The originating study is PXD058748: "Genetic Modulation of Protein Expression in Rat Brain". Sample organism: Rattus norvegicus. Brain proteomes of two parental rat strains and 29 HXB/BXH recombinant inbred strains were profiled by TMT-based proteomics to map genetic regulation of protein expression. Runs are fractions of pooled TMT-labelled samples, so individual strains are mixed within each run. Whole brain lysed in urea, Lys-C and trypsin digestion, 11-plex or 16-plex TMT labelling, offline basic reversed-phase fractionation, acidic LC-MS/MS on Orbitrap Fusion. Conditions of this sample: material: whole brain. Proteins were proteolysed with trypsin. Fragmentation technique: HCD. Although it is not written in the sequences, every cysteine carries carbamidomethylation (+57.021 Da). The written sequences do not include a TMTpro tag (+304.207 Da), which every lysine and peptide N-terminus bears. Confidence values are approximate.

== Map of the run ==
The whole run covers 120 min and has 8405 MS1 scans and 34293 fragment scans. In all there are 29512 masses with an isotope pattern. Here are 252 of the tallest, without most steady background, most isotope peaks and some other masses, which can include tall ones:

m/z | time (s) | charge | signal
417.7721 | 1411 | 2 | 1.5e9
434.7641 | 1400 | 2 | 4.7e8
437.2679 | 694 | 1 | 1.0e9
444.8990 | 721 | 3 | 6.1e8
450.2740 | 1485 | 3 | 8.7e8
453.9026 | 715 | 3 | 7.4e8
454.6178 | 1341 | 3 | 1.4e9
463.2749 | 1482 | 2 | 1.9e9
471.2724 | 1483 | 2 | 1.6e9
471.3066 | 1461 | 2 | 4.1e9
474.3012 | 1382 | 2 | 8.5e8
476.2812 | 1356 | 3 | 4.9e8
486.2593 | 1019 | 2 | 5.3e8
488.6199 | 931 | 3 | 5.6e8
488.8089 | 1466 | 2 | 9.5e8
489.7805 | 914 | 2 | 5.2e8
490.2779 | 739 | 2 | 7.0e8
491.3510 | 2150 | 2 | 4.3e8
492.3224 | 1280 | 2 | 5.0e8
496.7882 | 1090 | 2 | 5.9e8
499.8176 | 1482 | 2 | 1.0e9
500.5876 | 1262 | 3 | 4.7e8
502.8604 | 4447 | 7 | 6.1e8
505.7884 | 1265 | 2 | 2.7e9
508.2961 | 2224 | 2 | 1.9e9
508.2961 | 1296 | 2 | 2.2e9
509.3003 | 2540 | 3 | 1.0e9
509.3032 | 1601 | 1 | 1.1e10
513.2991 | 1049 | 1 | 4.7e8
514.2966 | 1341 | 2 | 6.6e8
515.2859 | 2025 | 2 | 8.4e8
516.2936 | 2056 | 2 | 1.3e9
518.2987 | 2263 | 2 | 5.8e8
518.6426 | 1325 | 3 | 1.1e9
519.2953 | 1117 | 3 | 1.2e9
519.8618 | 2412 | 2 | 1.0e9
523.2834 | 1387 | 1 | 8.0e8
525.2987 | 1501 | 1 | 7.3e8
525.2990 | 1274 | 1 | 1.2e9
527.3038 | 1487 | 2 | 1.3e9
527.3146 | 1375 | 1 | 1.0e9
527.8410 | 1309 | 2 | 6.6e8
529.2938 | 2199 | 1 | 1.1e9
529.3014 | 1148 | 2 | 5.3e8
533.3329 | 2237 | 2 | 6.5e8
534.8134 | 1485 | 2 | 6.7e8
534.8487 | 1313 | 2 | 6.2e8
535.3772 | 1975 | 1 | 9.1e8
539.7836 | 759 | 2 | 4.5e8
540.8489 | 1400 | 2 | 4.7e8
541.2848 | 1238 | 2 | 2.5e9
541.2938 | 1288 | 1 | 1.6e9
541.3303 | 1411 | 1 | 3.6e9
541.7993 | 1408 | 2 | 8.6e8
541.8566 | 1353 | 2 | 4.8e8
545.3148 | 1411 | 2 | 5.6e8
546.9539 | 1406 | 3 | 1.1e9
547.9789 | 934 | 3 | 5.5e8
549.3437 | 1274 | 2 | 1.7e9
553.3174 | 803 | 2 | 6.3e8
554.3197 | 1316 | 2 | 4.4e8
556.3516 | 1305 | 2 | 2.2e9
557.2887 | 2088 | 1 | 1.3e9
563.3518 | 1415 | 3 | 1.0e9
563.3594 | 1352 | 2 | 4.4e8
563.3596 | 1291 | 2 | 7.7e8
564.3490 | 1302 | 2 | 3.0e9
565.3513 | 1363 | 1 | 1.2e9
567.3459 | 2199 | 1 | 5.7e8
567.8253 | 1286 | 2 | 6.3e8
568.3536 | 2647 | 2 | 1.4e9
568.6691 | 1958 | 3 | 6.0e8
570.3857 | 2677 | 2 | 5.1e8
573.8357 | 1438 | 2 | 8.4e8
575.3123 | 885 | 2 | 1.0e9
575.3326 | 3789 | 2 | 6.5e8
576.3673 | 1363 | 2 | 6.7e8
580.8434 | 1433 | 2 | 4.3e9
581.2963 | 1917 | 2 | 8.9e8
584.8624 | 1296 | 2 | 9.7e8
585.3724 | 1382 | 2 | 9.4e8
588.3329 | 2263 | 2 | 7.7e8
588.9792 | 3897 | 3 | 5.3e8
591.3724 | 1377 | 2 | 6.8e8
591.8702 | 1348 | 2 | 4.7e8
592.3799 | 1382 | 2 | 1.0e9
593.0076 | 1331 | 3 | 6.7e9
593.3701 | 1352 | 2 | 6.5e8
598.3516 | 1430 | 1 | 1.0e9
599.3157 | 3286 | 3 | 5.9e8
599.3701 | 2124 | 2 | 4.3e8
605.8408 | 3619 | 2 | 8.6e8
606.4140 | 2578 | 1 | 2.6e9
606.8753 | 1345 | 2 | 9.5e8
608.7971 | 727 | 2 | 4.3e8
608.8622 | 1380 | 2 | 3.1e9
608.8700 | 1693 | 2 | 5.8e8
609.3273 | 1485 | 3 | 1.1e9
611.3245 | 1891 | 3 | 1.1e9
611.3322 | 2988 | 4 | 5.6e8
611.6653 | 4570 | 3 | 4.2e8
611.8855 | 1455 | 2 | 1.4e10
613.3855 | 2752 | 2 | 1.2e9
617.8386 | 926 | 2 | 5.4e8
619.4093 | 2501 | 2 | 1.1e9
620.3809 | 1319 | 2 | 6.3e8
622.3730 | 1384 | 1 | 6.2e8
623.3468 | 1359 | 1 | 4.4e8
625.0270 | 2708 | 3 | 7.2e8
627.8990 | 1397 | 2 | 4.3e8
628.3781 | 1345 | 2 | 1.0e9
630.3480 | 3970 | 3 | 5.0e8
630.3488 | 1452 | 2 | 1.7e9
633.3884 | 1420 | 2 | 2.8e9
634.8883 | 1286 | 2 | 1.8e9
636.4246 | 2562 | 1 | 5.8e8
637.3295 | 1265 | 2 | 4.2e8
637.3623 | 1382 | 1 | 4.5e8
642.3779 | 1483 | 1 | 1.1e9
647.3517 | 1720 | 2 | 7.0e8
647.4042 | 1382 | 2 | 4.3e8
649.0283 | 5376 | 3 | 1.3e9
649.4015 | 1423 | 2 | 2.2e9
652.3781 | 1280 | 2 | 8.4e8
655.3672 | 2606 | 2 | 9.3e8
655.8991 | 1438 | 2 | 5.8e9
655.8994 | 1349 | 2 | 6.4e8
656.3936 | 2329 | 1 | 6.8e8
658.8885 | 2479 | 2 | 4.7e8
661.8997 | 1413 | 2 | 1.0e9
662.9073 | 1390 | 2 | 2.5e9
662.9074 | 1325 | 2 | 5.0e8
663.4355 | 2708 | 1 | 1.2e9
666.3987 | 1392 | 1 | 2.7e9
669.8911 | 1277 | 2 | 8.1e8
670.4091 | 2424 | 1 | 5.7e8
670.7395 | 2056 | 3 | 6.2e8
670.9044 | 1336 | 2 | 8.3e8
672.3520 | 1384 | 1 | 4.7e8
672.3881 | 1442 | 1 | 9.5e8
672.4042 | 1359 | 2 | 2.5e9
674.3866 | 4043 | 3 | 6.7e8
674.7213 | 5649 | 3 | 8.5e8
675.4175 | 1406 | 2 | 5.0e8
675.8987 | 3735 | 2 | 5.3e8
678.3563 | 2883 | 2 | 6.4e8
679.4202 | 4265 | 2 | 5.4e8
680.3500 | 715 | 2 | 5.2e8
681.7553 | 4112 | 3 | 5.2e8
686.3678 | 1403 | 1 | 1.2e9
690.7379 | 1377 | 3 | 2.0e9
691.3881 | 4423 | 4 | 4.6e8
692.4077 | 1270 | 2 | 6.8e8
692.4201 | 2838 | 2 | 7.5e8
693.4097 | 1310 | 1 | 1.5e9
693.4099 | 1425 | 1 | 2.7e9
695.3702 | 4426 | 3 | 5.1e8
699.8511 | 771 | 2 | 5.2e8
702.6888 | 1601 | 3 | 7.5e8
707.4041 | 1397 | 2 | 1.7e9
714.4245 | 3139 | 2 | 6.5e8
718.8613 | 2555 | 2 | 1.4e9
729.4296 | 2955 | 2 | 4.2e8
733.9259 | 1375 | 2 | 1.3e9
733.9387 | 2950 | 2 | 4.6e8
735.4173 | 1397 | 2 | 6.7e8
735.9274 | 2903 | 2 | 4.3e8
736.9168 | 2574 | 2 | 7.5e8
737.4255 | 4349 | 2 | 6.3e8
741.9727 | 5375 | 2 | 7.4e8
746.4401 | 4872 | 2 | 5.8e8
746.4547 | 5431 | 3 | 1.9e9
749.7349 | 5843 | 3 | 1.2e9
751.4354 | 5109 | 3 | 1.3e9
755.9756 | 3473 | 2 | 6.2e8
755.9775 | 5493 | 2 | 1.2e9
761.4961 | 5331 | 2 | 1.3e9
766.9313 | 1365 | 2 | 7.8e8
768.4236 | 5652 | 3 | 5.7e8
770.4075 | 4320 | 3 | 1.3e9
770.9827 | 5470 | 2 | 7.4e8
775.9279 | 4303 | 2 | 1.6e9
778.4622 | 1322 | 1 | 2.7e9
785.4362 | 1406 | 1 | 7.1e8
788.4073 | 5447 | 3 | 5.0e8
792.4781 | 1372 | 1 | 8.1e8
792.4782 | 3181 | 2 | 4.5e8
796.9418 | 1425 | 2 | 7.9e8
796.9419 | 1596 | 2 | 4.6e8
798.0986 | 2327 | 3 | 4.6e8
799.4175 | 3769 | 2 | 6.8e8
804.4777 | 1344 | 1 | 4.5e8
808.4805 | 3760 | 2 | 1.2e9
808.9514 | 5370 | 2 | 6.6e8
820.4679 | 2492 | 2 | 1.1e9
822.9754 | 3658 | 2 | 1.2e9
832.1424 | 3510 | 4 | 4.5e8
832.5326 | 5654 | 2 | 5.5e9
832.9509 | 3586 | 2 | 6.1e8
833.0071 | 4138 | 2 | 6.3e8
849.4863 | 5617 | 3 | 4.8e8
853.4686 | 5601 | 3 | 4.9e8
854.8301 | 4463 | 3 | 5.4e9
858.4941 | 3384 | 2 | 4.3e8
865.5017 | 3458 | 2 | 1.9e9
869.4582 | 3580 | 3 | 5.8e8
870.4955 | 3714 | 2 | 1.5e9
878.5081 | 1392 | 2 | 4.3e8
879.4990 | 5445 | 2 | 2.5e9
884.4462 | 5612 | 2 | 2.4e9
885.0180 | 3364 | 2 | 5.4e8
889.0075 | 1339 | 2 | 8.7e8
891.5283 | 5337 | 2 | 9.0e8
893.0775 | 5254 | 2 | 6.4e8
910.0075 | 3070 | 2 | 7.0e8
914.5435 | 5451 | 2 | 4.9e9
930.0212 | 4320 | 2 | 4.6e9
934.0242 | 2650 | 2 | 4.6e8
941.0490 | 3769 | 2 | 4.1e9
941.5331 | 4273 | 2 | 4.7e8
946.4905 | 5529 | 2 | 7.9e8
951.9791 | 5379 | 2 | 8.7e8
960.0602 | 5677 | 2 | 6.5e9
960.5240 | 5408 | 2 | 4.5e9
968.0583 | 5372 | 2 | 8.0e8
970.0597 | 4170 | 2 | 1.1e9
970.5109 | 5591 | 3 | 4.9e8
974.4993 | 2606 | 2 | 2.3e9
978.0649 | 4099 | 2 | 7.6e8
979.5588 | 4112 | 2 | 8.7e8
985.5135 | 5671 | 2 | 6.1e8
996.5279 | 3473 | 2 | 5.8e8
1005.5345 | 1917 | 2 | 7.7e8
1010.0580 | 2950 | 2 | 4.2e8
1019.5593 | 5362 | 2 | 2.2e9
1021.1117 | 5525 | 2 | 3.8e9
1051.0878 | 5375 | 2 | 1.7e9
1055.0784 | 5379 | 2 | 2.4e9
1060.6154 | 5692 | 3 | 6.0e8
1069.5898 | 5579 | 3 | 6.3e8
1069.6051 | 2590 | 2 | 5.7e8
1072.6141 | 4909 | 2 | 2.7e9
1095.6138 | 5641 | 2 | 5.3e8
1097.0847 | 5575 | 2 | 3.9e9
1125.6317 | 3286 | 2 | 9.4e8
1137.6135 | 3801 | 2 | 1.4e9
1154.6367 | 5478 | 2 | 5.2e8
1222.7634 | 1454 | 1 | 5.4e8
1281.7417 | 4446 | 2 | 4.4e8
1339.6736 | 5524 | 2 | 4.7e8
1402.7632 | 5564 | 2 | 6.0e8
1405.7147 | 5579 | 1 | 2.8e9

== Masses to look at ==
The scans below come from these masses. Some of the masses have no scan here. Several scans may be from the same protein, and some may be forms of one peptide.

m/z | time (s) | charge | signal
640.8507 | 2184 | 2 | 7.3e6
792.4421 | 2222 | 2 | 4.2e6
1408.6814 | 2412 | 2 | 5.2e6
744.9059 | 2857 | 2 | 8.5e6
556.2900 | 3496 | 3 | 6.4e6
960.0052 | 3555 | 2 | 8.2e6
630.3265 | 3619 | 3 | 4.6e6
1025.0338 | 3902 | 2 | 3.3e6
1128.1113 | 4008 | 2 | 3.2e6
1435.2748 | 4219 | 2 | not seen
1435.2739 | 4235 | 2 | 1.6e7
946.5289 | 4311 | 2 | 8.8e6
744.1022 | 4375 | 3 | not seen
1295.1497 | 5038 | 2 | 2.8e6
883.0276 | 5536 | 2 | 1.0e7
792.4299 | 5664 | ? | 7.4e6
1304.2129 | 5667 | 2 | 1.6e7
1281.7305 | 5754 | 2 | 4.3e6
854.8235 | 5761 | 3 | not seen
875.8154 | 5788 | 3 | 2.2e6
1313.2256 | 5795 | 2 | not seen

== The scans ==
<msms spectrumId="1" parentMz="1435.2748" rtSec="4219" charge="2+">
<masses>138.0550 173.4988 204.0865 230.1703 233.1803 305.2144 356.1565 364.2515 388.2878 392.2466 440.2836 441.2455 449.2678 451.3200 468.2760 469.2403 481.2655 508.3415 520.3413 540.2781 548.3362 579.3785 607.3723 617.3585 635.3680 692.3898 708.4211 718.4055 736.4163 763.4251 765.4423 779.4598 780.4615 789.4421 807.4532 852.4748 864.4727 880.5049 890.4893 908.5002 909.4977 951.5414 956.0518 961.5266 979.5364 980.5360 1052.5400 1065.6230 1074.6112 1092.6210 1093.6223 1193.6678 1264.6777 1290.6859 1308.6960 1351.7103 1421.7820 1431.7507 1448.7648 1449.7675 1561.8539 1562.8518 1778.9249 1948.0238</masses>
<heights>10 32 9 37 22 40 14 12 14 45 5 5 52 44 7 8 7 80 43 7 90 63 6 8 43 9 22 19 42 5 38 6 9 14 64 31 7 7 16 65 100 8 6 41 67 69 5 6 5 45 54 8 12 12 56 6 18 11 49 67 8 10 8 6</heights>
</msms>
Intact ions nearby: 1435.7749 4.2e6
Marked peaks: 305.2144 -> intact tag, 356.1565 -> internal PSGN, 364.2515 -> a1, 392.2466 -> b1, 449.2678 -> b2, 451.3200 -> y1, 469.2403 -> internal PSGNL, 508.3415 -> y2, 520.3413 -> a3, 540.2781 -> internal PSGNLA, 548.3362 -> b3, 579.3785 -> y3, 607.3723 -> a4, 617.3585 -> b4-H2O, 635.3680 -> b4, 708.4211 -> y4, 718.4055 -> b5-H2O, 736.4163 -> b5, 765.4423 -> y5, 779.4598 -> a6, 789.4421 -> b6-H2O, 807.4532 -> b6, 852.4748 -> y6, 880.5049 -> a7, 890.4893 -> b7-H2O, 908.5002 -> b7, 909.4977 -> y7, 951.5414 -> a8, 961.5266 -> b8-H2O, 979.5364 -> b8, 980.5360 -> y8, 1074.6112 -> b9-H2O, 1092.6210 -> b9, 1093.6223 -> y9, 1193.6678 -> b10, 1264.6777 -> y11, 1290.6859 -> b11-H2O, 1308.6960 -> b11, 1351.7103 -> y12, 1421.7820 -> b12, 1431.7507 -> y13-NH3, 1448.7648 -> y13, 1449.7675 -> y13 iso1, 1561.8539 -> y14, 1562.8518 -> y14 iso1
Sequences that fit: {"SGVSTATAITDIPSGNLAGSGEAGK": 0.99}
Protein: Coronin-1B (Coro1b, O89046)

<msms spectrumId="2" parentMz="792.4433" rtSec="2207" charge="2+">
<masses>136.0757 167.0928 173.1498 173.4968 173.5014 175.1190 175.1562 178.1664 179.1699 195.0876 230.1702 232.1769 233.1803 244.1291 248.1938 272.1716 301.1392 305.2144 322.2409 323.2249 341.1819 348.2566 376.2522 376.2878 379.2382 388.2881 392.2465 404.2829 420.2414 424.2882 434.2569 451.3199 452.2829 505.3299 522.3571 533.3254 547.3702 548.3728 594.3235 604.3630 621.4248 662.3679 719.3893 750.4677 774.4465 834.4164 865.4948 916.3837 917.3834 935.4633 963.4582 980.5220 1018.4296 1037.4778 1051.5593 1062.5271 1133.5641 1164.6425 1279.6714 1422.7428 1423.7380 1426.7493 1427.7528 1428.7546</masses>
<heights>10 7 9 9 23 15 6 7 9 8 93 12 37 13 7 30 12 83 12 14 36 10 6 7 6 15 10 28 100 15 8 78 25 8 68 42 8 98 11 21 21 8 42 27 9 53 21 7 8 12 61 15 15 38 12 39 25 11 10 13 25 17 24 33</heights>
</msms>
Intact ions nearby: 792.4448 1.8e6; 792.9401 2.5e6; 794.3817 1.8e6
Marked peaks: 305.2144 -> intact tag, 392.2465 -> a1, 420.2414 -> b1, 451.3199 -> y1, 505.3299 -> a2, 522.3571 -> y2, 533.3254 -> b2, 604.3630 -> b3, 621.4248 -> y3, 719.3893 -> b4, 750.4677 -> y4, 834.4164 -> b5, 865.4948 -> y5, 935.4633 -> a6, 963.4582 -> b6, 980.5220 -> y6, 1051.5593 -> y7, 1062.5271 -> b7, 1133.5641 -> b8, 1164.6425 -> y8
Sequences that fit: {"DIADDEVAK": 0.99}
Protein: Spectrin repeat containing nuclear envelope protein 1 (Syne1, A0ABK0LEP2)

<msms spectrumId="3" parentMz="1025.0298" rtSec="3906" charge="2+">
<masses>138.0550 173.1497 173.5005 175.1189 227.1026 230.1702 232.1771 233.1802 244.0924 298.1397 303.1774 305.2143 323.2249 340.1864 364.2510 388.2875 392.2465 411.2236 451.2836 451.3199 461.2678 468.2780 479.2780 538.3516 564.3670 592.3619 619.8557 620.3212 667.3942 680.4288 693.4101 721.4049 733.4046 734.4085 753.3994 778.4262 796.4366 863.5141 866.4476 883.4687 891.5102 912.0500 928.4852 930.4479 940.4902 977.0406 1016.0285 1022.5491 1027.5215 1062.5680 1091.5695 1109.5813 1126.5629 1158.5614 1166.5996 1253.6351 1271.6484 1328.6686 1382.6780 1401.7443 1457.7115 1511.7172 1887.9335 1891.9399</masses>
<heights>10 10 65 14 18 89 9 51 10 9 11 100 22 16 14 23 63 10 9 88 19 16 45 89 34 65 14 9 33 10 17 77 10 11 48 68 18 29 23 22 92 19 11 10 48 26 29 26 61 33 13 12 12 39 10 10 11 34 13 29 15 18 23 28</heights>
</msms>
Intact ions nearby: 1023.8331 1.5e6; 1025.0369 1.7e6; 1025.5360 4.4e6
Marked peaks: 305.2143 -> intact tag, 364.2510 -> a1, 392.2465 -> b1, 451.2836 -> a2, 451.3199 -> y1, 461.2678 -> b2-H2O, 479.2780 -> b2, 538.3516 -> y2, 564.3670 -> a3, 592.3619 -> b3, 667.3942 -> y3, 693.4101 -> a4, 721.4049 -> b4, 778.4262 -> b5, 796.4366 -> y4, 863.5141 -> a6, 866.4476 -> y5-NH3, 883.4687 -> y5, 891.5102 -> b6, 940.4902 -> y6, 1016.0285 -> parent-H2O++, 1022.5491 -> b7, 1027.5215 -> y7, 1091.5695 -> b8-H2O, 1109.5813 -> b8, 1158.5614 -> y8, 1166.5996 -> b9, 1253.6351 -> b10, 1271.6484 -> y9, 1328.6686 -> y10, 1382.6780 -> b11, 1457.7115 -> y11, 1511.7172 -> b12
Sequences that fit: {"SSLEGLMSGSEESK": 0.90}
Protein: Spectrin repeat containing nuclear envelope protein 1 (Syne1, A0ABK0LEP2)

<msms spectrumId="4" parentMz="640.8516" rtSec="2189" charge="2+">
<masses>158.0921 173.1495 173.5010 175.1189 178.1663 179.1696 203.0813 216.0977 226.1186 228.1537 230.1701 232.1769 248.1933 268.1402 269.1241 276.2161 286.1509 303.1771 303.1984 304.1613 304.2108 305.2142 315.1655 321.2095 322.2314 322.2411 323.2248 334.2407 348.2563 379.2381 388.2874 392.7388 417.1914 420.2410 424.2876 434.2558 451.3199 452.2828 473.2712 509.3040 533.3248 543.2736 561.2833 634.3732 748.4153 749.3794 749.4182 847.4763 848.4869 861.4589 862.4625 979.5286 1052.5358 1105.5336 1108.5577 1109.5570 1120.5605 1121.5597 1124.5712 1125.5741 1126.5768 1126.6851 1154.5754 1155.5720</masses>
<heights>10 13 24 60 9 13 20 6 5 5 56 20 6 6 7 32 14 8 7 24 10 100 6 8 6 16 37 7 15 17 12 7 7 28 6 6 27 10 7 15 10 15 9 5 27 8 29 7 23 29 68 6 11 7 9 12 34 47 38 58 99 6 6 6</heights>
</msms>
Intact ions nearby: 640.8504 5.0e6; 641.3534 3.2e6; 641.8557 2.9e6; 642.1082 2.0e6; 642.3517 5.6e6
Marked peaks: 158.0921 -> y1-NH3, 175.1189 -> y1, 286.1509 -> y2-NH3, 303.1771 -> y2, 305.2142 -> intact tag, 417.1914 -> y3-NH3, 420.2410 -> b1, 533.3248 -> b2, 634.3732 -> b3, 748.4153 -> b4, 847.4763 -> b5, 861.4589 -> y7
Sequences that fit: {"DITNVMQR": 0.99}
Protein: Spectrin repeat containing nuclear envelope protein 1 (Syne1, A0ABK0LEP2)

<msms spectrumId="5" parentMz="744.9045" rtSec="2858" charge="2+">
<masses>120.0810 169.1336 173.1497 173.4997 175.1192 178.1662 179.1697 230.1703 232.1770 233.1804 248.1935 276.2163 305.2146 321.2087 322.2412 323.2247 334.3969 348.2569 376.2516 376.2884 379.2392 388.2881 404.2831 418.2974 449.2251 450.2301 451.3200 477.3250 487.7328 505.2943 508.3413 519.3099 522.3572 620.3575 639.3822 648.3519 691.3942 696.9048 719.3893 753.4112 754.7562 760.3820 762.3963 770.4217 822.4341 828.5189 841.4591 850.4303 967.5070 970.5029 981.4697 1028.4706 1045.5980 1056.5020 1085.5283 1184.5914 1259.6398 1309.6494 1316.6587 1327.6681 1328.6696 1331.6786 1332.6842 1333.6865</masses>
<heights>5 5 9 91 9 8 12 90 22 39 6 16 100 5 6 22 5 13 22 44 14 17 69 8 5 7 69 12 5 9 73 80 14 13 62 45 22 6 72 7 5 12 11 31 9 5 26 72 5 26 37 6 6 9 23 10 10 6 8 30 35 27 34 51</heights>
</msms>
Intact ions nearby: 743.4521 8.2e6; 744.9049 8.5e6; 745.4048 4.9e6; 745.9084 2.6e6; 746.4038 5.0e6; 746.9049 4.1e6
Marked peaks: 305.2146 -> intact tag, 376.2884 -> a1, 404.2831 -> b1, 451.3200 -> y1, 508.3413 -> y2, 519.3099 -> b2, 620.3575 -> a3, 639.3822 -> y3, 648.3519 -> b3, 691.3942 -> a4, 719.3893 -> b4, 770.4217 -> y4, 822.4341 -> a5, 841.4591 -> y5, 850.4303 -> b5, 970.5029 -> y6, 981.4697 -> b6, 1085.5283 -> y7
Sequences that fit: {"VDEAMMGK": 0.99}
Protein: Spectrin repeat containing nuclear envelope protein 1 (Syne1, A0ABK0LEP2)

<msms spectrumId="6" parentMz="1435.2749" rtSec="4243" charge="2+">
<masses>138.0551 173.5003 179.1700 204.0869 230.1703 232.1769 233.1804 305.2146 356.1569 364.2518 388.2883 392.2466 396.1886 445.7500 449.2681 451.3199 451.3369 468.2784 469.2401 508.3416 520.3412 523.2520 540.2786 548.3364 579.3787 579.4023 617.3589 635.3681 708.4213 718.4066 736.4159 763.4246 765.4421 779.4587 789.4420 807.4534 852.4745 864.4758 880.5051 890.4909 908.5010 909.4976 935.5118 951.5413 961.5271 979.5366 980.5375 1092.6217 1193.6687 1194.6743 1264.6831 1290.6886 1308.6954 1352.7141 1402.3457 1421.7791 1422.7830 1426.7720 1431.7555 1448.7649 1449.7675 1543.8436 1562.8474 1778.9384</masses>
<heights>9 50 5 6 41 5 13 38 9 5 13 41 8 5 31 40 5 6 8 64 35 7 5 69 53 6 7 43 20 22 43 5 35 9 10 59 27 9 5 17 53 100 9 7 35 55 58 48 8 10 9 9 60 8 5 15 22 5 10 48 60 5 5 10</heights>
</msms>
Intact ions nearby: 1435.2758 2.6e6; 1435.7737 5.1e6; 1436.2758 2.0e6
Same precursor as scan 1 and at about the same time. Recurring here: that scan's y3, y4, y5, y6, y7, y8, y11 and y13.
Marked peaks: 305.2146 -> intact tag, 356.1569 -> internal PSGN, 364.2518 -> a1, 392.2466 -> b1, 449.2681 -> b2, 451.3199 -> y1, 469.2401 -> internal PSGNL, 508.3416 -> y2, 520.3412 -> a3, 540.2786 -> internal PSGNLA, 548.3364 -> b3, 579.3787 -> y3, 617.3589 -> b4-H2O, 635.3681 -> b4, 708.4213 -> y4, 718.4066 -> b5-H2O, 736.4159 -> b5, 765.4421 -> y5, 779.4587 -> a6, 789.4420 -> b6-H2O, 807.4534 -> b6, 852.4745 -> y6, 880.5051 -> a7, 890.4909 -> b7-H2O, 908.5010 -> b7, 909.4976 -> y7, 951.5413 -> a8, 961.5271 -> b8-H2O, 979.5366 -> b8, 980.5375 -> y8, 1092.6217 -> b9, 1193.6687 -> b10, 1194.6743 -> b10 iso1, 1264.6831 -> y11, 1290.6886 -> b11-H2O, 1308.6954 -> b11, 1421.7791 -> b12, 1422.7830 -> b12 iso1, 1426.7720 -> parent-NH3++, 1448.7649 -> y13, 1449.7675 -> y13 iso1, 1543.8436 -> y14-H2O
Sequences that fit: {"SGVSTATAITDIPSGNLAGSGEAGK": 0.99}
Protein: Coronin-1B (Coro1b, O89046)

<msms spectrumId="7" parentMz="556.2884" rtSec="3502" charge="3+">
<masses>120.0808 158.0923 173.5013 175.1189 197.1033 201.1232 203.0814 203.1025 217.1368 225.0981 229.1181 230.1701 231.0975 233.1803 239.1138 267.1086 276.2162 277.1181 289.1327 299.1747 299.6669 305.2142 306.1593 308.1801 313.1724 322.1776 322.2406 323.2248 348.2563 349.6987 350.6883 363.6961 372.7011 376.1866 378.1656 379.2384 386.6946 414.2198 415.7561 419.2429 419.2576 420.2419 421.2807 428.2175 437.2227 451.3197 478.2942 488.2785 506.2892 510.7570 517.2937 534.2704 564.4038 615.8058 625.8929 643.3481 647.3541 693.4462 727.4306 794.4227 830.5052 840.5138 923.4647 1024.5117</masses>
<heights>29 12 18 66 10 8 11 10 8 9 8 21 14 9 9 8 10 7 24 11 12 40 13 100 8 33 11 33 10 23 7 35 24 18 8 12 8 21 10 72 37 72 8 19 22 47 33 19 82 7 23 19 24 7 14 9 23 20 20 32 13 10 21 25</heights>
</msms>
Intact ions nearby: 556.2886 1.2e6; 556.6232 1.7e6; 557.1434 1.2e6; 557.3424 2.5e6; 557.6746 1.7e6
Marked peaks: 120.0808 -> immonium F, 158.0923 -> y1-NH3, 175.1189 -> y1, 197.1033 -> internal SH-CO, 201.1232 -> internal LD-CO, 203.1025 -> internal TE-CO, 225.0981 -> internal SH, 229.1181 -> internal LD, 231.0975 -> internal TE, 239.1138 -> internal HT, 277.1181 -> internal EF, 289.1327 -> y2-NH3, 305.2142 -> intact tag, 306.1593 -> y2, 313.1724 -> b3-H2O++, 322.1776 -> b3++, 363.6961 -> b4-H2O++, 372.7011 -> b4++, 376.1866 -> internal FLD, 378.1656 -> internal TEF, 419.2429 -> y3, 419.2576 -> b1, 428.2175 -> b5-H2O++, 437.2227 -> b5++, 478.2942 -> a2, 488.2785 -> b2-H2O, 506.2892 -> b2, 510.7570 -> b6++, 534.2704 -> y4, 615.8058 -> b8-H2O++, 643.3481 -> b3, 647.3541 -> y5, 794.4227 -> y6, 923.4647 -> y7, 1024.5117 -> y8
Sequences that fit: {"NSHTEFLDIMR": 0.99}
Protein: Deoxyribonuclease TATDN1 (Tatdn1, A0A8I6AHP3)

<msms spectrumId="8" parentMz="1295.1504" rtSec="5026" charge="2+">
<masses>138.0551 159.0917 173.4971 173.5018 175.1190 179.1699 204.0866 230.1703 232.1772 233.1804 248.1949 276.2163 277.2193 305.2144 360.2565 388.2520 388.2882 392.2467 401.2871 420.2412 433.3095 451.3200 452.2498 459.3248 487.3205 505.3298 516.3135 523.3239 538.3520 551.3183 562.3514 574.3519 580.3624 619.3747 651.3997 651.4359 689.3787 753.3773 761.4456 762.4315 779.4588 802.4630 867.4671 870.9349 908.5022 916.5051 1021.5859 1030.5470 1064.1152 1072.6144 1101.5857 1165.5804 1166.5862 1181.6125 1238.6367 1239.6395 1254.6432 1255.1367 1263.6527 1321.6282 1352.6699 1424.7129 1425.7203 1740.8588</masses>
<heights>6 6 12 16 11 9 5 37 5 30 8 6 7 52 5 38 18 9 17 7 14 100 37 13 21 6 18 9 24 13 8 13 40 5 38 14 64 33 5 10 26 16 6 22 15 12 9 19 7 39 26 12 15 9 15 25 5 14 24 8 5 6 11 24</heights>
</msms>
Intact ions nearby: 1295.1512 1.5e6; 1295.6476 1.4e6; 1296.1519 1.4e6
Marked peaks: 159.0917 -> immonium W, 305.2144 -> intact tag, 433.3095 -> y1-H2O, 451.3200 -> y1, 452.2498 -> b1, 487.3205 -> b2-CH4SO, 523.3239 -> a2, 551.3183 -> b2, 562.3514 -> y2-H2O, 574.3519 -> b3-CH4SO, 580.3624 -> y2, 651.3997 -> y3, 689.3787 -> b4-CH4SO, 753.3773 -> b4, 761.4456 -> y4-H2O, 762.4315 -> y4-NH3, 779.4588 -> y4, 802.4630 -> b5-CH4SO, 908.5022 -> y5, 916.5051 -> b6-CH4SO, 1021.5859 -> y6, 1030.5470 -> b7-CH4SO, 1101.5857 -> b8-CH4SO, 1165.5804 -> b8, 1166.5862 -> b8 iso1, 1181.6125 -> y7, 1238.6367 -> y8, 1424.7129 -> y9, 1425.7203 -> y9 iso1
Sequences that fit: {"M(+15.99)VSDINNAWGCLEQAEK": 0.99}
Protein: Alpha-actinin-1 (Actn1, Q9Z1P2)

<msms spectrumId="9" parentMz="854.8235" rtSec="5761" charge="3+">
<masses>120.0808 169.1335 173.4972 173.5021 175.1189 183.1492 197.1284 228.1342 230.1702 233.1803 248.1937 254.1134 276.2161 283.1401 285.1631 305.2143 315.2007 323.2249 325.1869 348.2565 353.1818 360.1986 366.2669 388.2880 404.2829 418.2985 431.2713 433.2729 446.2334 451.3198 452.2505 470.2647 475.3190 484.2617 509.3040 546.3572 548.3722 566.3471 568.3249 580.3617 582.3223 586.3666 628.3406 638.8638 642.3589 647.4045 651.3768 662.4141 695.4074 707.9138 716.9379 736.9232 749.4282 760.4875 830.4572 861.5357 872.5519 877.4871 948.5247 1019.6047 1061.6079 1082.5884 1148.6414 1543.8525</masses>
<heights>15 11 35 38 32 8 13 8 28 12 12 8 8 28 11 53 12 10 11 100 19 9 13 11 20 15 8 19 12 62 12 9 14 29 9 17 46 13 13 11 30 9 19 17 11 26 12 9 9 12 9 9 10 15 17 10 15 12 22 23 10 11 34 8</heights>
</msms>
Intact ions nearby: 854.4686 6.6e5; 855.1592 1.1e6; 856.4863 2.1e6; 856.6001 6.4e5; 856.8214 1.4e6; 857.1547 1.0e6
Marked peaks: 175.1189 -> y1, 283.1401 -> internal PAN, 305.2143 -> intact tag, 360.1986 -> y3, 433.2729 -> b1, 546.3572 -> b2, 586.3666 -> y5, 647.4045 -> b3, 749.4282 -> y6, 760.4875 -> b4, 861.5357 -> b5, 877.4871 -> y7, 948.5247 -> y8, 1019.6047 -> b7, 1061.6079 -> y9, 1148.6414 -> y10, 1543.8525 -> y14
Sequences that fit: {"QITITGTPANISLAQYLINAR": 0.99}
Protein: Poly(rC) binding protein 3 (Pcbp3, A0ABK0LBV7)

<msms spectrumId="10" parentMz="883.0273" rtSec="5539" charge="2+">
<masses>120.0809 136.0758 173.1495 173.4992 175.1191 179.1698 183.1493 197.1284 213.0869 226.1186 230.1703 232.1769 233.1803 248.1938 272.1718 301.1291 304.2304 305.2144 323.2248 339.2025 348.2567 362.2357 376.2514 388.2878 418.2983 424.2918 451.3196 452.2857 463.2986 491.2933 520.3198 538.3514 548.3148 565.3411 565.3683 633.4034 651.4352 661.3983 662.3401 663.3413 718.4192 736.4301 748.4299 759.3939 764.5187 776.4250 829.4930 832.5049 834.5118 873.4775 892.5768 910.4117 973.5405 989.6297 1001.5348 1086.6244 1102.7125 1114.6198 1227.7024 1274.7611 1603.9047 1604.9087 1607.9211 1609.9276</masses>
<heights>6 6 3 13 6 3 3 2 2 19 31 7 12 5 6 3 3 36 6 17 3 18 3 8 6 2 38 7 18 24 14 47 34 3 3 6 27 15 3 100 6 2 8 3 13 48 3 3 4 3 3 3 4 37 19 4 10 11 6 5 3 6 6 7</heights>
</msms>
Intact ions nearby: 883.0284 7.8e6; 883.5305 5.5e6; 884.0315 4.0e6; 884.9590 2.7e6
Marked peaks: 226.1186 -> internal PQ, 305.2144 -> intact tag, 339.2025 -> internal LPQ, 451.3196 -> y1, 452.2857 -> internal LPQI, 463.2986 -> a1, 491.2933 -> b1, 520.3198 -> a2, 538.3514 -> y2, 548.3148 -> b2, 651.4352 -> y3, 663.3413 -> b3, 748.4299 -> a4, 764.5187 -> y4, 776.4250 -> b4, 873.4775 -> b5, 892.5768 -> y5, 973.5405 -> a6, 989.6297 -> y6, 1001.5348 -> b6, 1086.6244 -> a7, 1102.7125 -> y7, 1114.6198 -> b7, 1227.7024 -> b8, 1274.7611 -> y9
Sequences that fit: {"WGDLPQIISK": 0.99}
Protein: Spectrin repeat containing nuclear envelope protein 1 (Syne1, A0ABK0LEP2)

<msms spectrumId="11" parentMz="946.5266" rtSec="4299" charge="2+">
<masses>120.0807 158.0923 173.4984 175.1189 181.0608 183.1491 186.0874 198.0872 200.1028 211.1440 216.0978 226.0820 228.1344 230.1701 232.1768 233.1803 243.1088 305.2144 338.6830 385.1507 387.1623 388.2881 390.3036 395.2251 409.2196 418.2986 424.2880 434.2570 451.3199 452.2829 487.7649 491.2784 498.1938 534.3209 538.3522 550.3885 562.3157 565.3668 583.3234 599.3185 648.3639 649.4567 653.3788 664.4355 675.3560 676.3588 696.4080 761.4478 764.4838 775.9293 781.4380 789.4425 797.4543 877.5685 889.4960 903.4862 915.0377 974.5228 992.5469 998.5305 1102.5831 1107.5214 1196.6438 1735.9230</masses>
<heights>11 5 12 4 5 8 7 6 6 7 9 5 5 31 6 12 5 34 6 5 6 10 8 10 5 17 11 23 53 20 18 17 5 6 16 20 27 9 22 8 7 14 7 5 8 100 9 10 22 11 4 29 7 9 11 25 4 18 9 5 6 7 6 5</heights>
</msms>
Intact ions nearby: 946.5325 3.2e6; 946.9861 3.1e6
Marked peaks: 120.0807 -> immonium F, 198.0872 -> internal TGG-H2O, 216.0978 -> internal TGG, 305.2144 -> intact tag, 424.2880 -> a1, 451.3199 -> y1, 452.2829 -> b1, 491.2784 -> y6++, 538.3522 -> y2, 583.3234 -> b2, 653.3788 -> y3, 696.4080 -> b3, 781.4380 -> y4, 797.4543 -> b4, 998.5305 -> b7, 1196.6438 -> y9
Sequences that fit: {"FMITGGSLQDSK": 0.99}
Protein: Deoxyribonuclease TATDN1 (Tatdn1, A0A8I6AHP3)

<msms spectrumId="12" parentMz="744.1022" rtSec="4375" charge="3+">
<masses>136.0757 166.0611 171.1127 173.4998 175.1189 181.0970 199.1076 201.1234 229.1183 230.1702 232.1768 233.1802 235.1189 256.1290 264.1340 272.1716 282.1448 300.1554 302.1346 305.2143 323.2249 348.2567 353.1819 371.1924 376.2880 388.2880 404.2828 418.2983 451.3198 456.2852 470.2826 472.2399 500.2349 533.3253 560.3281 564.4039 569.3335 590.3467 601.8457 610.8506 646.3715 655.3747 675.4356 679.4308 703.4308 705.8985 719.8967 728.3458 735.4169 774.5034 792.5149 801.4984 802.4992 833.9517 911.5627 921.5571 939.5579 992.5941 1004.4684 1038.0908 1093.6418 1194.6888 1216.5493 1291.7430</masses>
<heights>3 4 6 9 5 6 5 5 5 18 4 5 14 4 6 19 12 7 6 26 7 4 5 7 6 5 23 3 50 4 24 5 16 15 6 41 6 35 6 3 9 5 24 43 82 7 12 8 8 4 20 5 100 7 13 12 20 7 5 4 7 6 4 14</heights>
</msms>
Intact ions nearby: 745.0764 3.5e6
Marked peaks: 171.1127 -> internal GI, 181.0970 -> internal PT-H2O, 199.1076 -> internal PT, 201.1234 -> internal ID-CO, 229.1183 -> internal ID, 235.1189 -> internal HP, 282.1448 -> internal EGI-H2O, 300.1554 -> internal EGI, 302.1346 -> internal TAE, 305.2143 -> intact tag, 371.1924 -> internal PTTA, 376.2880 -> a1, 404.2828 -> b1, 451.3198 -> y1, 470.2826 -> b6++, 500.2349 -> internal PTTAE, 533.3253 -> b2, 560.3281 -> b8-H2O++, 564.4039 -> y2, 569.3335 -> b8++, 590.3467 -> b3, 610.8506 -> b9-H2O++, 646.3715 -> y9++, 655.3747 -> b10++, 675.4356 -> a4, 679.4308 -> y3, 703.4308 -> b4, 705.8985 -> y10-H2O++, 719.8967 -> b11++, 774.5034 -> y4-H2O, 792.5149 -> y4, 802.4992 -> b5, 833.9517 -> b13++, 911.5627 -> a6, 921.5571 -> y5, 939.5579 -> b6, 992.5941 -> y6, 1093.6418 -> y7, 1194.6888 -> y8, 1291.7430 -> y9
Sequences that fit: {"VEGIVHPTTAEIDLK": 0.99}
Protein: Core histone macro-H2A (Macroh2a2, B1WC28)

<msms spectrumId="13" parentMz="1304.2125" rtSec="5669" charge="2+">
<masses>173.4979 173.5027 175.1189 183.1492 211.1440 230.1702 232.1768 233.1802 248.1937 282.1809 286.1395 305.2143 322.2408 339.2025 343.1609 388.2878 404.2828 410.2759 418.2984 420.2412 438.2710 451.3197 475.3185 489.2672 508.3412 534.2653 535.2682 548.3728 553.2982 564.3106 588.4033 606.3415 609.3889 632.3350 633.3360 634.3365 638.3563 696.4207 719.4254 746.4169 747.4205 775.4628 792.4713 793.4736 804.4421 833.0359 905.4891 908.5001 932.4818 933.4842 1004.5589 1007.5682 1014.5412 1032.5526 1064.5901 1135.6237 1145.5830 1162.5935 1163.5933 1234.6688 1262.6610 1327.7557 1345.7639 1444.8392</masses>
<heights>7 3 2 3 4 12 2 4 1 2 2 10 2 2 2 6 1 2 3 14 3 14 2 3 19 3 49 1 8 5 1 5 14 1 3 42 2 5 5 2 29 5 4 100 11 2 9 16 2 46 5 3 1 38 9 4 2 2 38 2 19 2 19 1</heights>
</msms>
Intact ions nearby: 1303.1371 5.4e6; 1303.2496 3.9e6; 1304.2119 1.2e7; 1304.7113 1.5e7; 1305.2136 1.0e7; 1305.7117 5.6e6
Marked peaks: 183.1492 -> internal PL-CO, 211.1440 -> internal PL, 282.1809 -> internal PLA, 286.1395 -> internal GEV, 305.2143 -> intact tag, 339.2025 -> internal PLAG, 343.1609 -> internal AGVD, 420.2412 -> b1, 438.2710 -> internal PLAGV, 451.3197 -> y1, 508.3412 -> y2, 535.2682 -> b2, 553.2982 -> internal PLAGVD, 606.3415 -> a3, 609.3889 -> y3, 634.3365 -> b3, 696.4207 -> y4, 719.4254 -> a4, 747.4205 -> b4, 775.4628 -> y5-H2O, 793.4736 -> y5, 804.4421 -> b5, 905.4891 -> a6, 908.5001 -> y6, 933.4842 -> b6, 1004.5589 -> a7, 1007.5682 -> y7, 1014.5412 -> b7-H2O, 1032.5526 -> b7, 1064.5901 -> y8, 1135.6237 -> y9, 1145.5830 -> b8-H2O, 1163.5933 -> b8, 1234.6688 -> a9, 1262.6610 -> b9, 1327.7557 -> y11-H2O, 1345.7639 -> y11, 1444.8392 -> y12
Sequences that fit: {"DDVIGEVMVPLAGVDPSTGK": 0.99}
Protein: Synaptotagmin-11 (Syt11, O08835)

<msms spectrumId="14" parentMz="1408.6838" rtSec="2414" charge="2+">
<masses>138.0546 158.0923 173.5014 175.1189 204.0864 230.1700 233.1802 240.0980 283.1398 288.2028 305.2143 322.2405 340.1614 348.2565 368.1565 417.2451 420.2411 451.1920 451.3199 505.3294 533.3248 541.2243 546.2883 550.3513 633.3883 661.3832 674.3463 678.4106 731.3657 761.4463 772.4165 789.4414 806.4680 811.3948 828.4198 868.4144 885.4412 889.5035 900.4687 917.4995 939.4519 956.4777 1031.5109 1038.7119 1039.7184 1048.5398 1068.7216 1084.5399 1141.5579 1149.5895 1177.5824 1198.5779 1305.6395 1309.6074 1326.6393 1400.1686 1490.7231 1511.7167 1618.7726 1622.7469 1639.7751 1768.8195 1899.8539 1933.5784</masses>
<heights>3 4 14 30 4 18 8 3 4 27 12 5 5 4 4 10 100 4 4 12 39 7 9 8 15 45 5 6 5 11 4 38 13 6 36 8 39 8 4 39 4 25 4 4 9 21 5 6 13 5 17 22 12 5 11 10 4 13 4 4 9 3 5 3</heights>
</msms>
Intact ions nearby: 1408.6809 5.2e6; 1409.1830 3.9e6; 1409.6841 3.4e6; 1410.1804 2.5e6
Marked peaks: 158.0923 -> y1-NH3, 175.1189 -> y1, 283.1398 -> internal PGQ, 288.2028 -> y2, 305.2143 -> intact tag, 340.1614 -> internal GPGQ, 417.2451 -> y3, 420.2411 -> b1, 505.3294 -> a2, 533.3248 -> b2, 541.2243 -> internal PGQEE, 546.2883 -> y4, 633.3883 -> a3, 661.3832 -> b3, 674.3463 -> y5, 731.3657 -> y6, 761.4463 -> a4, 772.4165 -> b4-NH3, 789.4414 -> b4, 811.3948 -> y7-NH3, 828.4198 -> y7, 868.4144 -> y8-NH3, 885.4412 -> y8, 889.5035 -> a5, 900.4687 -> b5-NH3, 917.4995 -> b5, 939.4519 -> y9-NH3, 956.4777 -> y9, 1031.5109 -> b6-NH3, 1048.5398 -> b6, 1084.5399 -> y10, 1141.5579 -> y11, 1149.5895 -> a7, 1177.5824 -> b7, 1198.5779 -> y12, 1305.6395 -> b8, 1309.6074 -> y13-NH3, 1326.6393 -> y13, 1400.1686 -> parent-NH3++, 1490.7231 -> b10, 1511.7167 -> y15, 1618.7726 -> b11, 1622.7469 -> y16-NH3, 1639.7751 -> y16, 1768.8195 -> y17, 1899.8539 -> y18
Sequences that fit: {"DLQQQMEQGQQGGQAGPGQEELR": 0.99}
Protein: Spectrin repeat containing nuclear envelope protein 1 (Syne1, A0ABK0LEP2)

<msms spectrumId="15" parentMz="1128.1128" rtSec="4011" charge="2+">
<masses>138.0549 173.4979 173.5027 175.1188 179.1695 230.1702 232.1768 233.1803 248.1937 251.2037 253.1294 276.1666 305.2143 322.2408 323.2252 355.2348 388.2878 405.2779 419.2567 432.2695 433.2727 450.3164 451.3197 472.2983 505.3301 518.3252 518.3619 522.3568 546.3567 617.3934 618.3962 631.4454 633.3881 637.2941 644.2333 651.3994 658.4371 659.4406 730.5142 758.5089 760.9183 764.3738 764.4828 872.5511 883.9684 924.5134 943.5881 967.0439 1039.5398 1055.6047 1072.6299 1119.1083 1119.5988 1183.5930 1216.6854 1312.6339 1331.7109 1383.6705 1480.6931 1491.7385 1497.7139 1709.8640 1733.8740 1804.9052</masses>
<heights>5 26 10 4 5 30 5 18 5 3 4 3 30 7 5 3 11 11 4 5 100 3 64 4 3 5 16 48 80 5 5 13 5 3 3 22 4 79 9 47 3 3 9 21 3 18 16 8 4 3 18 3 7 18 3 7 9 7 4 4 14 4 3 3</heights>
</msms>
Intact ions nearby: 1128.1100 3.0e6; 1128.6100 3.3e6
Marked peaks: 305.2143 -> intact tag, 405.2779 -> a1, 433.2727 -> b1, 451.3197 -> y1, 505.3301 -> y2-NH3, 518.3619 -> a2, 522.3568 -> y2, 546.3567 -> b2, 631.4454 -> a3, 633.3881 -> y3-H2O, 651.3994 -> y3, 659.4406 -> b3, 730.5142 -> a4, 758.5089 -> b4, 764.4828 -> y4, 872.5511 -> b5, 924.5134 -> y5, 943.5881 -> b6, 1039.5398 -> y6, 1055.6047 -> b7-NH3, 1072.6299 -> b7, 1119.1083 -> parent-H2O++, 1119.5988 -> parent-NH3++, 1183.5930 -> y8, 1216.6854 -> b9, 1312.6339 -> y9, 1331.7109 -> b10, 1383.6705 -> y10, 1480.6931 -> y11-NH3, 1491.7385 -> b11, 1497.7139 -> y11, 1709.8640 -> y13, 1733.8740 -> b13, 1804.9052 -> b14
Sequences that fit: {"QLLVNAEGSDCLEAK": 0.99}
Protein: Spectrin repeat containing nuclear envelope protein 1 (Syne1, A0ABK0LEP2)

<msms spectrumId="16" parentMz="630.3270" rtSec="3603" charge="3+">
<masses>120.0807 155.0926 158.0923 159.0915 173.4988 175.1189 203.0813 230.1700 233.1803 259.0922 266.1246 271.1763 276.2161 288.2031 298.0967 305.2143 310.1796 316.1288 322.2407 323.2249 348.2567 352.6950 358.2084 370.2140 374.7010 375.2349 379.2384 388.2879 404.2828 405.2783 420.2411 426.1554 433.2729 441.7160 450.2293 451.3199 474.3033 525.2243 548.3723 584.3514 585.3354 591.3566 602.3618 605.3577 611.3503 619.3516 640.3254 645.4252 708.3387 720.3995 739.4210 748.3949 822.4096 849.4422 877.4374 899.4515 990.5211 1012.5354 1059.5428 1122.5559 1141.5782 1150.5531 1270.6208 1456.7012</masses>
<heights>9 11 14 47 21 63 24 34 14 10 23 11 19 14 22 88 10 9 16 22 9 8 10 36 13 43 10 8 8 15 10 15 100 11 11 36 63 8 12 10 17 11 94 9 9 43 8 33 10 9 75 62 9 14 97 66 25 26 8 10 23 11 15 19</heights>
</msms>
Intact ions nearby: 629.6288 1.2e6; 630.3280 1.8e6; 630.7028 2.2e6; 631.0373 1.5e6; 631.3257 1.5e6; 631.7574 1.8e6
Marked peaks: 158.0923 -> y1-NH3, 159.0915 -> immonium W, 175.1189 -> y1, 259.0922 -> internal EE, 266.1246 -> internal HQ, 271.1763 -> y2-NH3, 288.2031 -> y2, 298.0967 -> internal CH, 305.2143 -> intact tag, 316.1288 -> internal WE, 358.2084 -> y3-NH3, 370.2140 -> y6++, 375.2349 -> y3, 405.2783 -> a1, 426.1554 -> internal CHQ, 433.2729 -> b1, 441.7160 -> y7-NH3++, 450.2293 -> y7++, 474.3033 -> y4, 525.2243 -> internal CHQV, 584.3514 -> y5-H2O, 585.3354 -> y5-NH3, 591.3566 -> a2, 602.3618 -> y5, 619.3516 -> b2, 708.3387 -> b8++, 720.3995 -> a3, 739.4210 -> y6, 748.3949 -> b3, 849.4422 -> a4, 877.4374 -> b4, 899.4515 -> y7, 990.5211 -> b5, 1012.5354 -> y8, 1122.5559 -> a6, 1141.5782 -> y9, 1150.5531 -> b6, 1270.6208 -> y10, 1456.7012 -> y11
Sequences that fit: {"QWEELCHQVSLR": 0.99}
Protein: Spectrin repeat containing nuclear envelope protein 1 (Syne1, A0ABK0LEP2)

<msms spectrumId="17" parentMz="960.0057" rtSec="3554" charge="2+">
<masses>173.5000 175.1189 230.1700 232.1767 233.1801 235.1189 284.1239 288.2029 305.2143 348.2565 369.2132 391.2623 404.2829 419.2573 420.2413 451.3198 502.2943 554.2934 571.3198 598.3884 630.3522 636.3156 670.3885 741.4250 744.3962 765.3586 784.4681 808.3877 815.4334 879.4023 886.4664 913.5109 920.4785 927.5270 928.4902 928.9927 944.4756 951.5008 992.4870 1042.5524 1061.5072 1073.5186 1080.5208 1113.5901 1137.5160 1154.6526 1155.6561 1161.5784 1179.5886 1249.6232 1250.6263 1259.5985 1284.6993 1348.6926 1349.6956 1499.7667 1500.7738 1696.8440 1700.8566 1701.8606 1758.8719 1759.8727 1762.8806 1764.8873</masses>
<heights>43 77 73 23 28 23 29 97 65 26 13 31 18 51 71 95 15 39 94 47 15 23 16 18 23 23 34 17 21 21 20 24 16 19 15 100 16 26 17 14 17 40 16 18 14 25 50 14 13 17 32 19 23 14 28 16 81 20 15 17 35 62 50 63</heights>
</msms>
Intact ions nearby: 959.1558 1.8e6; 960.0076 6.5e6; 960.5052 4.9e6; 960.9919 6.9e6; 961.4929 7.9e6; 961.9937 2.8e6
Marked peaks: 175.1189 -> y1, 284.1239 -> internal PGE, 288.2029 -> y2, 305.2143 -> intact tag, 420.2413 -> b1, 554.2934 -> y5-NH3, 571.3198 -> y5, 636.3156 -> b3, 670.3885 -> y6, 741.4250 -> y7, 765.3586 -> b4, 879.4023 -> b6, 927.5270 -> y9, 951.5008 -> parent-NH3++, 992.4870 -> b7, 1061.5072 -> b8-H2O, 1154.6526 -> y12, 1249.6232 -> b10, 1348.6926 -> b11, 1499.7667 -> y15
Sequences that fit: {"DSEEGGLSVAVPGEIR": 0.99}
Protein: Glutathione hydrolase 1 proenzyme (Ggt1, P07314)
Probable second peptide in the scan: NM(+15.99)QNAEEWFK/2 at m/z 960.99, with 451.3198 -> y1, 598.3884 -> y2, 784.4681 -> y3, 913.5109 -> y4, 1042.5524 -> y5, 1113.5901 -> y6, 1137.5160 -> b7

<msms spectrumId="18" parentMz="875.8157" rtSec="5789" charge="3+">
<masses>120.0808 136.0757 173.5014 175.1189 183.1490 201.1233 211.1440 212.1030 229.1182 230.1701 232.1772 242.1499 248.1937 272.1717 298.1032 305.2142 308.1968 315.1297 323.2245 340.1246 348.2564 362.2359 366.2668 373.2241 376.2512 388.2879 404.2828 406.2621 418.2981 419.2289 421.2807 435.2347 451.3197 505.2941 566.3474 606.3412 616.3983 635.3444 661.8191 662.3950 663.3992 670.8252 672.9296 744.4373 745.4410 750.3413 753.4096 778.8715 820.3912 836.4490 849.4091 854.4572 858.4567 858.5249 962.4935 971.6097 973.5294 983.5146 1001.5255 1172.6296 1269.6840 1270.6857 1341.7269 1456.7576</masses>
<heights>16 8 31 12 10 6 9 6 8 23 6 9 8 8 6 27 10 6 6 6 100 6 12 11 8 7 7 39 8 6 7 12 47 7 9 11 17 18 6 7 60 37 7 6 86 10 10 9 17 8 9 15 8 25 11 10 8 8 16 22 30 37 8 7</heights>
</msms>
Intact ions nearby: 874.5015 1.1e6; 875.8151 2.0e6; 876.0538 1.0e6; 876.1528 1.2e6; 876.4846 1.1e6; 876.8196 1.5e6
Marked peaks: 136.0757 -> immonium Y, 175.1189 -> y1, 272.1717 -> y2, 305.2142 -> intact tag, 308.1968 -> internal PPI, 315.1297 -> internal QAD, 406.2621 -> b1, 421.2807 -> internal PPII, 435.2347 -> y3, 616.3983 -> b3, 635.3444 -> y11++, 745.4410 -> b4, 750.3413 -> y6, 849.4091 -> y7, 858.5249 -> b5, 962.4935 -> y8, 971.6097 -> b6, 1172.6296 -> y10, 1269.6840 -> y11, 1270.6857 -> y11 iso1
Sequences that fit: {"TPIEILQADAPPIIVGEEYPR": 0.99}
Protein: ubiquitinyl hydrolase 1 (Otud6b, A0A1W2Q6D9)

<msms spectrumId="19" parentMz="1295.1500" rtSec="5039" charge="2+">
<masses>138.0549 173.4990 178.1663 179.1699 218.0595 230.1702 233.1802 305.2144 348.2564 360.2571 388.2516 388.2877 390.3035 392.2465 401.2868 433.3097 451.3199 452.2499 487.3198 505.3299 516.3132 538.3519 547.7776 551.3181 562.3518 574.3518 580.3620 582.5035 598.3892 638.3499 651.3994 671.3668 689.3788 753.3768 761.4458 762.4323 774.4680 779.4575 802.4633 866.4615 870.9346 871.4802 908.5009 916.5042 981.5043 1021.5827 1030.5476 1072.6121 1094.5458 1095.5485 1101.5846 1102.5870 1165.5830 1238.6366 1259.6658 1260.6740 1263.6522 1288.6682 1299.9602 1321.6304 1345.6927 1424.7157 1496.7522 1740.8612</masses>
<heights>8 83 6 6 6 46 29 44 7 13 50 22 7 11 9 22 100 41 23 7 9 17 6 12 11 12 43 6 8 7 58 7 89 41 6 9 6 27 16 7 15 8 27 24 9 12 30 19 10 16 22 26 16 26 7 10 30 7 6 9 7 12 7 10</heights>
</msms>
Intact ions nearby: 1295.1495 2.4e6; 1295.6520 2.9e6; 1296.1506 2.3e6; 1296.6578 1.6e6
Same precursor as scan 8 and at about the same time. The peaks in common include scan 8's y1, y2, y3, y4, y5, y6, y8 and y9.
Marked peaks: 305.2144 -> intact tag, 433.3097 -> y1-H2O, 451.3199 -> y1, 452.2499 -> b1, 487.3198 -> b2-CH4SO, 551.3181 -> b2, 562.3518 -> y2-H2O, 574.3518 -> b3-CH4SO, 580.3620 -> y2, 638.3499 -> b3, 651.3994 -> y3, 689.3788 -> b4-CH4SO, 753.3768 -> b4, 761.4458 -> y4-H2O, 762.4323 -> y4-NH3, 779.4575 -> y4, 802.4633 -> b5-CH4SO, 866.4615 -> b5, 908.5009 -> y5, 916.5042 -> b6-CH4SO, 1021.5827 -> y6, 1030.5476 -> b7-CH4SO, 1094.5458 -> b7, 1101.5846 -> b8-CH4SO, 1102.5870 -> b8-CH4SO iso1, 1165.5830 -> b8, 1238.6366 -> y8, 1424.7157 -> y9
Sequences that fit: {"M(+15.99)VSDINNAWGCLEQAEK": 0.99}
Protein: Alpha-actinin-1 (Actn1, Q9Z1P2)

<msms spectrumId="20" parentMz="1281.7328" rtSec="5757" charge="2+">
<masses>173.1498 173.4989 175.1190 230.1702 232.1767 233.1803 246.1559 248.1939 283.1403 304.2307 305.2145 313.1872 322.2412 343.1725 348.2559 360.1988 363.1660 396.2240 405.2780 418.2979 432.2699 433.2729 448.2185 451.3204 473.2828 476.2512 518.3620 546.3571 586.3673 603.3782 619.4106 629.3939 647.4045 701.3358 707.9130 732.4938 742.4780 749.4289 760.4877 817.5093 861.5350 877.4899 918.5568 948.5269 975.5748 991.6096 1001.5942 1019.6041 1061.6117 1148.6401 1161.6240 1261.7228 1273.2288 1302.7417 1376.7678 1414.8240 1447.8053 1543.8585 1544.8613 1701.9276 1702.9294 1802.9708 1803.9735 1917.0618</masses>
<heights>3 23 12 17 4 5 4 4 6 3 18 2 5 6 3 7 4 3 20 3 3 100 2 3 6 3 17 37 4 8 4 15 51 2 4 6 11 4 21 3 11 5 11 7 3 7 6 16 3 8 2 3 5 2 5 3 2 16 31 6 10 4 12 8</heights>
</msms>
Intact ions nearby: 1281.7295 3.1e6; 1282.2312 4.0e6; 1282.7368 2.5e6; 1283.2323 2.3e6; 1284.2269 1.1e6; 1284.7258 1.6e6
Same neutral mass as scan 9, at another charge and at about the same time. Recurring here: scan 9's y3, y5, y6, y7, y8, y9, y10 and y14.
Marked peaks: 175.1190 -> y1, 246.1559 -> y2, 283.1403 -> internal PAN, 305.2145 -> intact tag, 313.1872 -> internal LAQ, 343.1725 -> y3-NH3, 360.1988 -> y3, 363.1660 -> internal AQY, 396.2240 -> internal PANI, 405.2780 -> a1, 433.2729 -> b1, 473.2828 -> y4, 476.2512 -> internal LAQY, 518.3620 -> a2, 546.3571 -> b2, 586.3673 -> y5, 619.4106 -> a3, 629.3939 -> b3-H2O, 647.4045 -> b3, 732.4938 -> a4, 742.4780 -> b4-H2O, 749.4289 -> y6, 760.4877 -> b4, 861.5350 -> b5, 877.4899 -> y7, 918.5568 -> b6, 948.5269 -> y8, 991.6096 -> a7, 1001.5942 -> b7-H2O, 1019.6041 -> b7, 1061.6117 -> y9, 1148.6401 -> y10, 1261.7228 -> y11, 1273.2288 -> parent-NH3++, 1414.8240 -> b11, 1543.8585 -> y14, 1701.9276 -> y16, 1702.9294 -> y16 iso1, 1802.9708 -> y17
Sequences that fit: {"QITITGTPANISLAQYLINAR": 0.99}
Protein: Poly(rC) binding protein 3 (Pcbp3, A0ABK0LBV7)

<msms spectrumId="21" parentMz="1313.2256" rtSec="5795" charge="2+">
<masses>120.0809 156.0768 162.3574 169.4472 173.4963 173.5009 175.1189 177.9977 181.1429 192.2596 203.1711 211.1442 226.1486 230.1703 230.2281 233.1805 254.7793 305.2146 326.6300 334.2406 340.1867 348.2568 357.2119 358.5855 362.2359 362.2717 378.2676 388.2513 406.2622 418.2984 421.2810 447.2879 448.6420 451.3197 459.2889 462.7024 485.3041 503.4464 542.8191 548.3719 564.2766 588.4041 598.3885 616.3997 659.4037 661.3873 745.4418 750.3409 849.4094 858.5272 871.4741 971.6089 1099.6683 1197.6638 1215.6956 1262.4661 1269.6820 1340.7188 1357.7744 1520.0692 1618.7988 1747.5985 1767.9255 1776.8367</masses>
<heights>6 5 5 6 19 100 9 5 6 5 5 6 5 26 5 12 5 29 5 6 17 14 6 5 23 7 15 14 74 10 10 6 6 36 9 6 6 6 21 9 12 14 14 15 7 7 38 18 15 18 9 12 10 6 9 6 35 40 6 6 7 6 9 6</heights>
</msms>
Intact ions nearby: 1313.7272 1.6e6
Same neutral mass as scan 18, in a different charge state and at about the same time. Recurring here: that scan's b3, b4, b5, b6, y1, y6, y7 and y11.
Marked peaks: 175.1189 -> y1, 305.2146 -> intact tag, 340.1867 -> internal PIE, 378.2676 -> a1, 406.2622 -> b1, 421.2810 -> internal PPII, 485.3041 -> b2-H2O, 564.2766 -> y4, 588.4041 -> a3, 598.3885 -> b3-H2O, 616.3997 -> b3, 745.4418 -> b4, 750.3409 -> y6, 849.4094 -> y7, 858.5272 -> b5, 971.6089 -> b6, 1099.6683 -> b7, 1269.6820 -> y11, 1340.7188 -> y12, 1767.9255 -> y16
Sequences that fit: {"TPIEILQADAPPIIVGEEYPR": 0.99}
Protein: ubiquitinyl hydrolase 1 (Otud6b, A0A1W2Q6D9)

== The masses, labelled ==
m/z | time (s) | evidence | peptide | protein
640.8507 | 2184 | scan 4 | DITNVMQR | Syne1
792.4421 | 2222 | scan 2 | DIADDEVAK | Syne1
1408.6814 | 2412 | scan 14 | DLQQQMEQGQQGGQAGPGQEELR | Syne1
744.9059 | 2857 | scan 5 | VDEAMMGK | Syne1
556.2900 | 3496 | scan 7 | NSHTEFLDIMR | Tatdn1
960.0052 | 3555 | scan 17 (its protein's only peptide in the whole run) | DSEEGGLSVAVPGEIR | Ggt1 (rests on one peptide)
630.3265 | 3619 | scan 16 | QWEELCHQVSLR | Syne1
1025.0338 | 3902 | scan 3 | SSLEGLMSGSEESK | Syne1
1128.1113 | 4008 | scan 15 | QLLVNAEGSDCLEAK | Syne1
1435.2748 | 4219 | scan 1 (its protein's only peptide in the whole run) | SGVSTATAITDIPSGNLAGSGEAGK | Coro1b (rests on one peptide)
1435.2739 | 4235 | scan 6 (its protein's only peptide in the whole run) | SGVSTATAITDIPSGNLAGSGEAGK | Coro1b (rests on one peptide)
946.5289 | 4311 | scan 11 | FMITGGSLQDSK | Tatdn1
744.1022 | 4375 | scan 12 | VEGIVHPTTAEIDLK | Macroh2a2
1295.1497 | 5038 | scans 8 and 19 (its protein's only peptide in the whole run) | M(+15.99)VSDINNAWGCLEQAEK | Actn1 (rests on one peptide)
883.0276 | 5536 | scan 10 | WGDLPQIISK | Syne1
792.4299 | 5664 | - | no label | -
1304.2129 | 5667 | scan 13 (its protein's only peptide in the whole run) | DDVIGEVMVPLAGVDPSTGK | Syt11 (rests on one peptide)
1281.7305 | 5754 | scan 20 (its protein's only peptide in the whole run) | QITITGTPANISLAQYLINAR | Pcbp3 (rests on one peptide)
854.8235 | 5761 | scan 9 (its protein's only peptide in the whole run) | QITITGTPANISLAQYLINAR | Pcbp3 (rests on one peptide)
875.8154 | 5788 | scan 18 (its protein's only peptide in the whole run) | TPIEILQADAPPIIVGEEYPR | Otud6b (rests on one peptide)
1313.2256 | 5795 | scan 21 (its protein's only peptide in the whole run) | TPIEILQADAPPIIVGEEYPR | Otud6b (rests on one peptide)

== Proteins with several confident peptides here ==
- Scans 2, 3, 4, 5, 10, 14, 15 and 16: 8 peptides of Spectrin repeat containing nuclear envelope protein 1 (Syne1, A0ABK0LEP2). These scans cover residues 13-20, 1233-1246, 1281-1303, 1734-1743, 3726-3733, 7276-7284, 7763-7774 and 8641-8655 of its 8820 residues.
- Scans 7 and 11: 2 peptides of Deoxyribonuclease TATDN1 (Tatdn1, A0A8I6AHP3). These scans cover residues 47-58 and 152-162 of its 295 residues.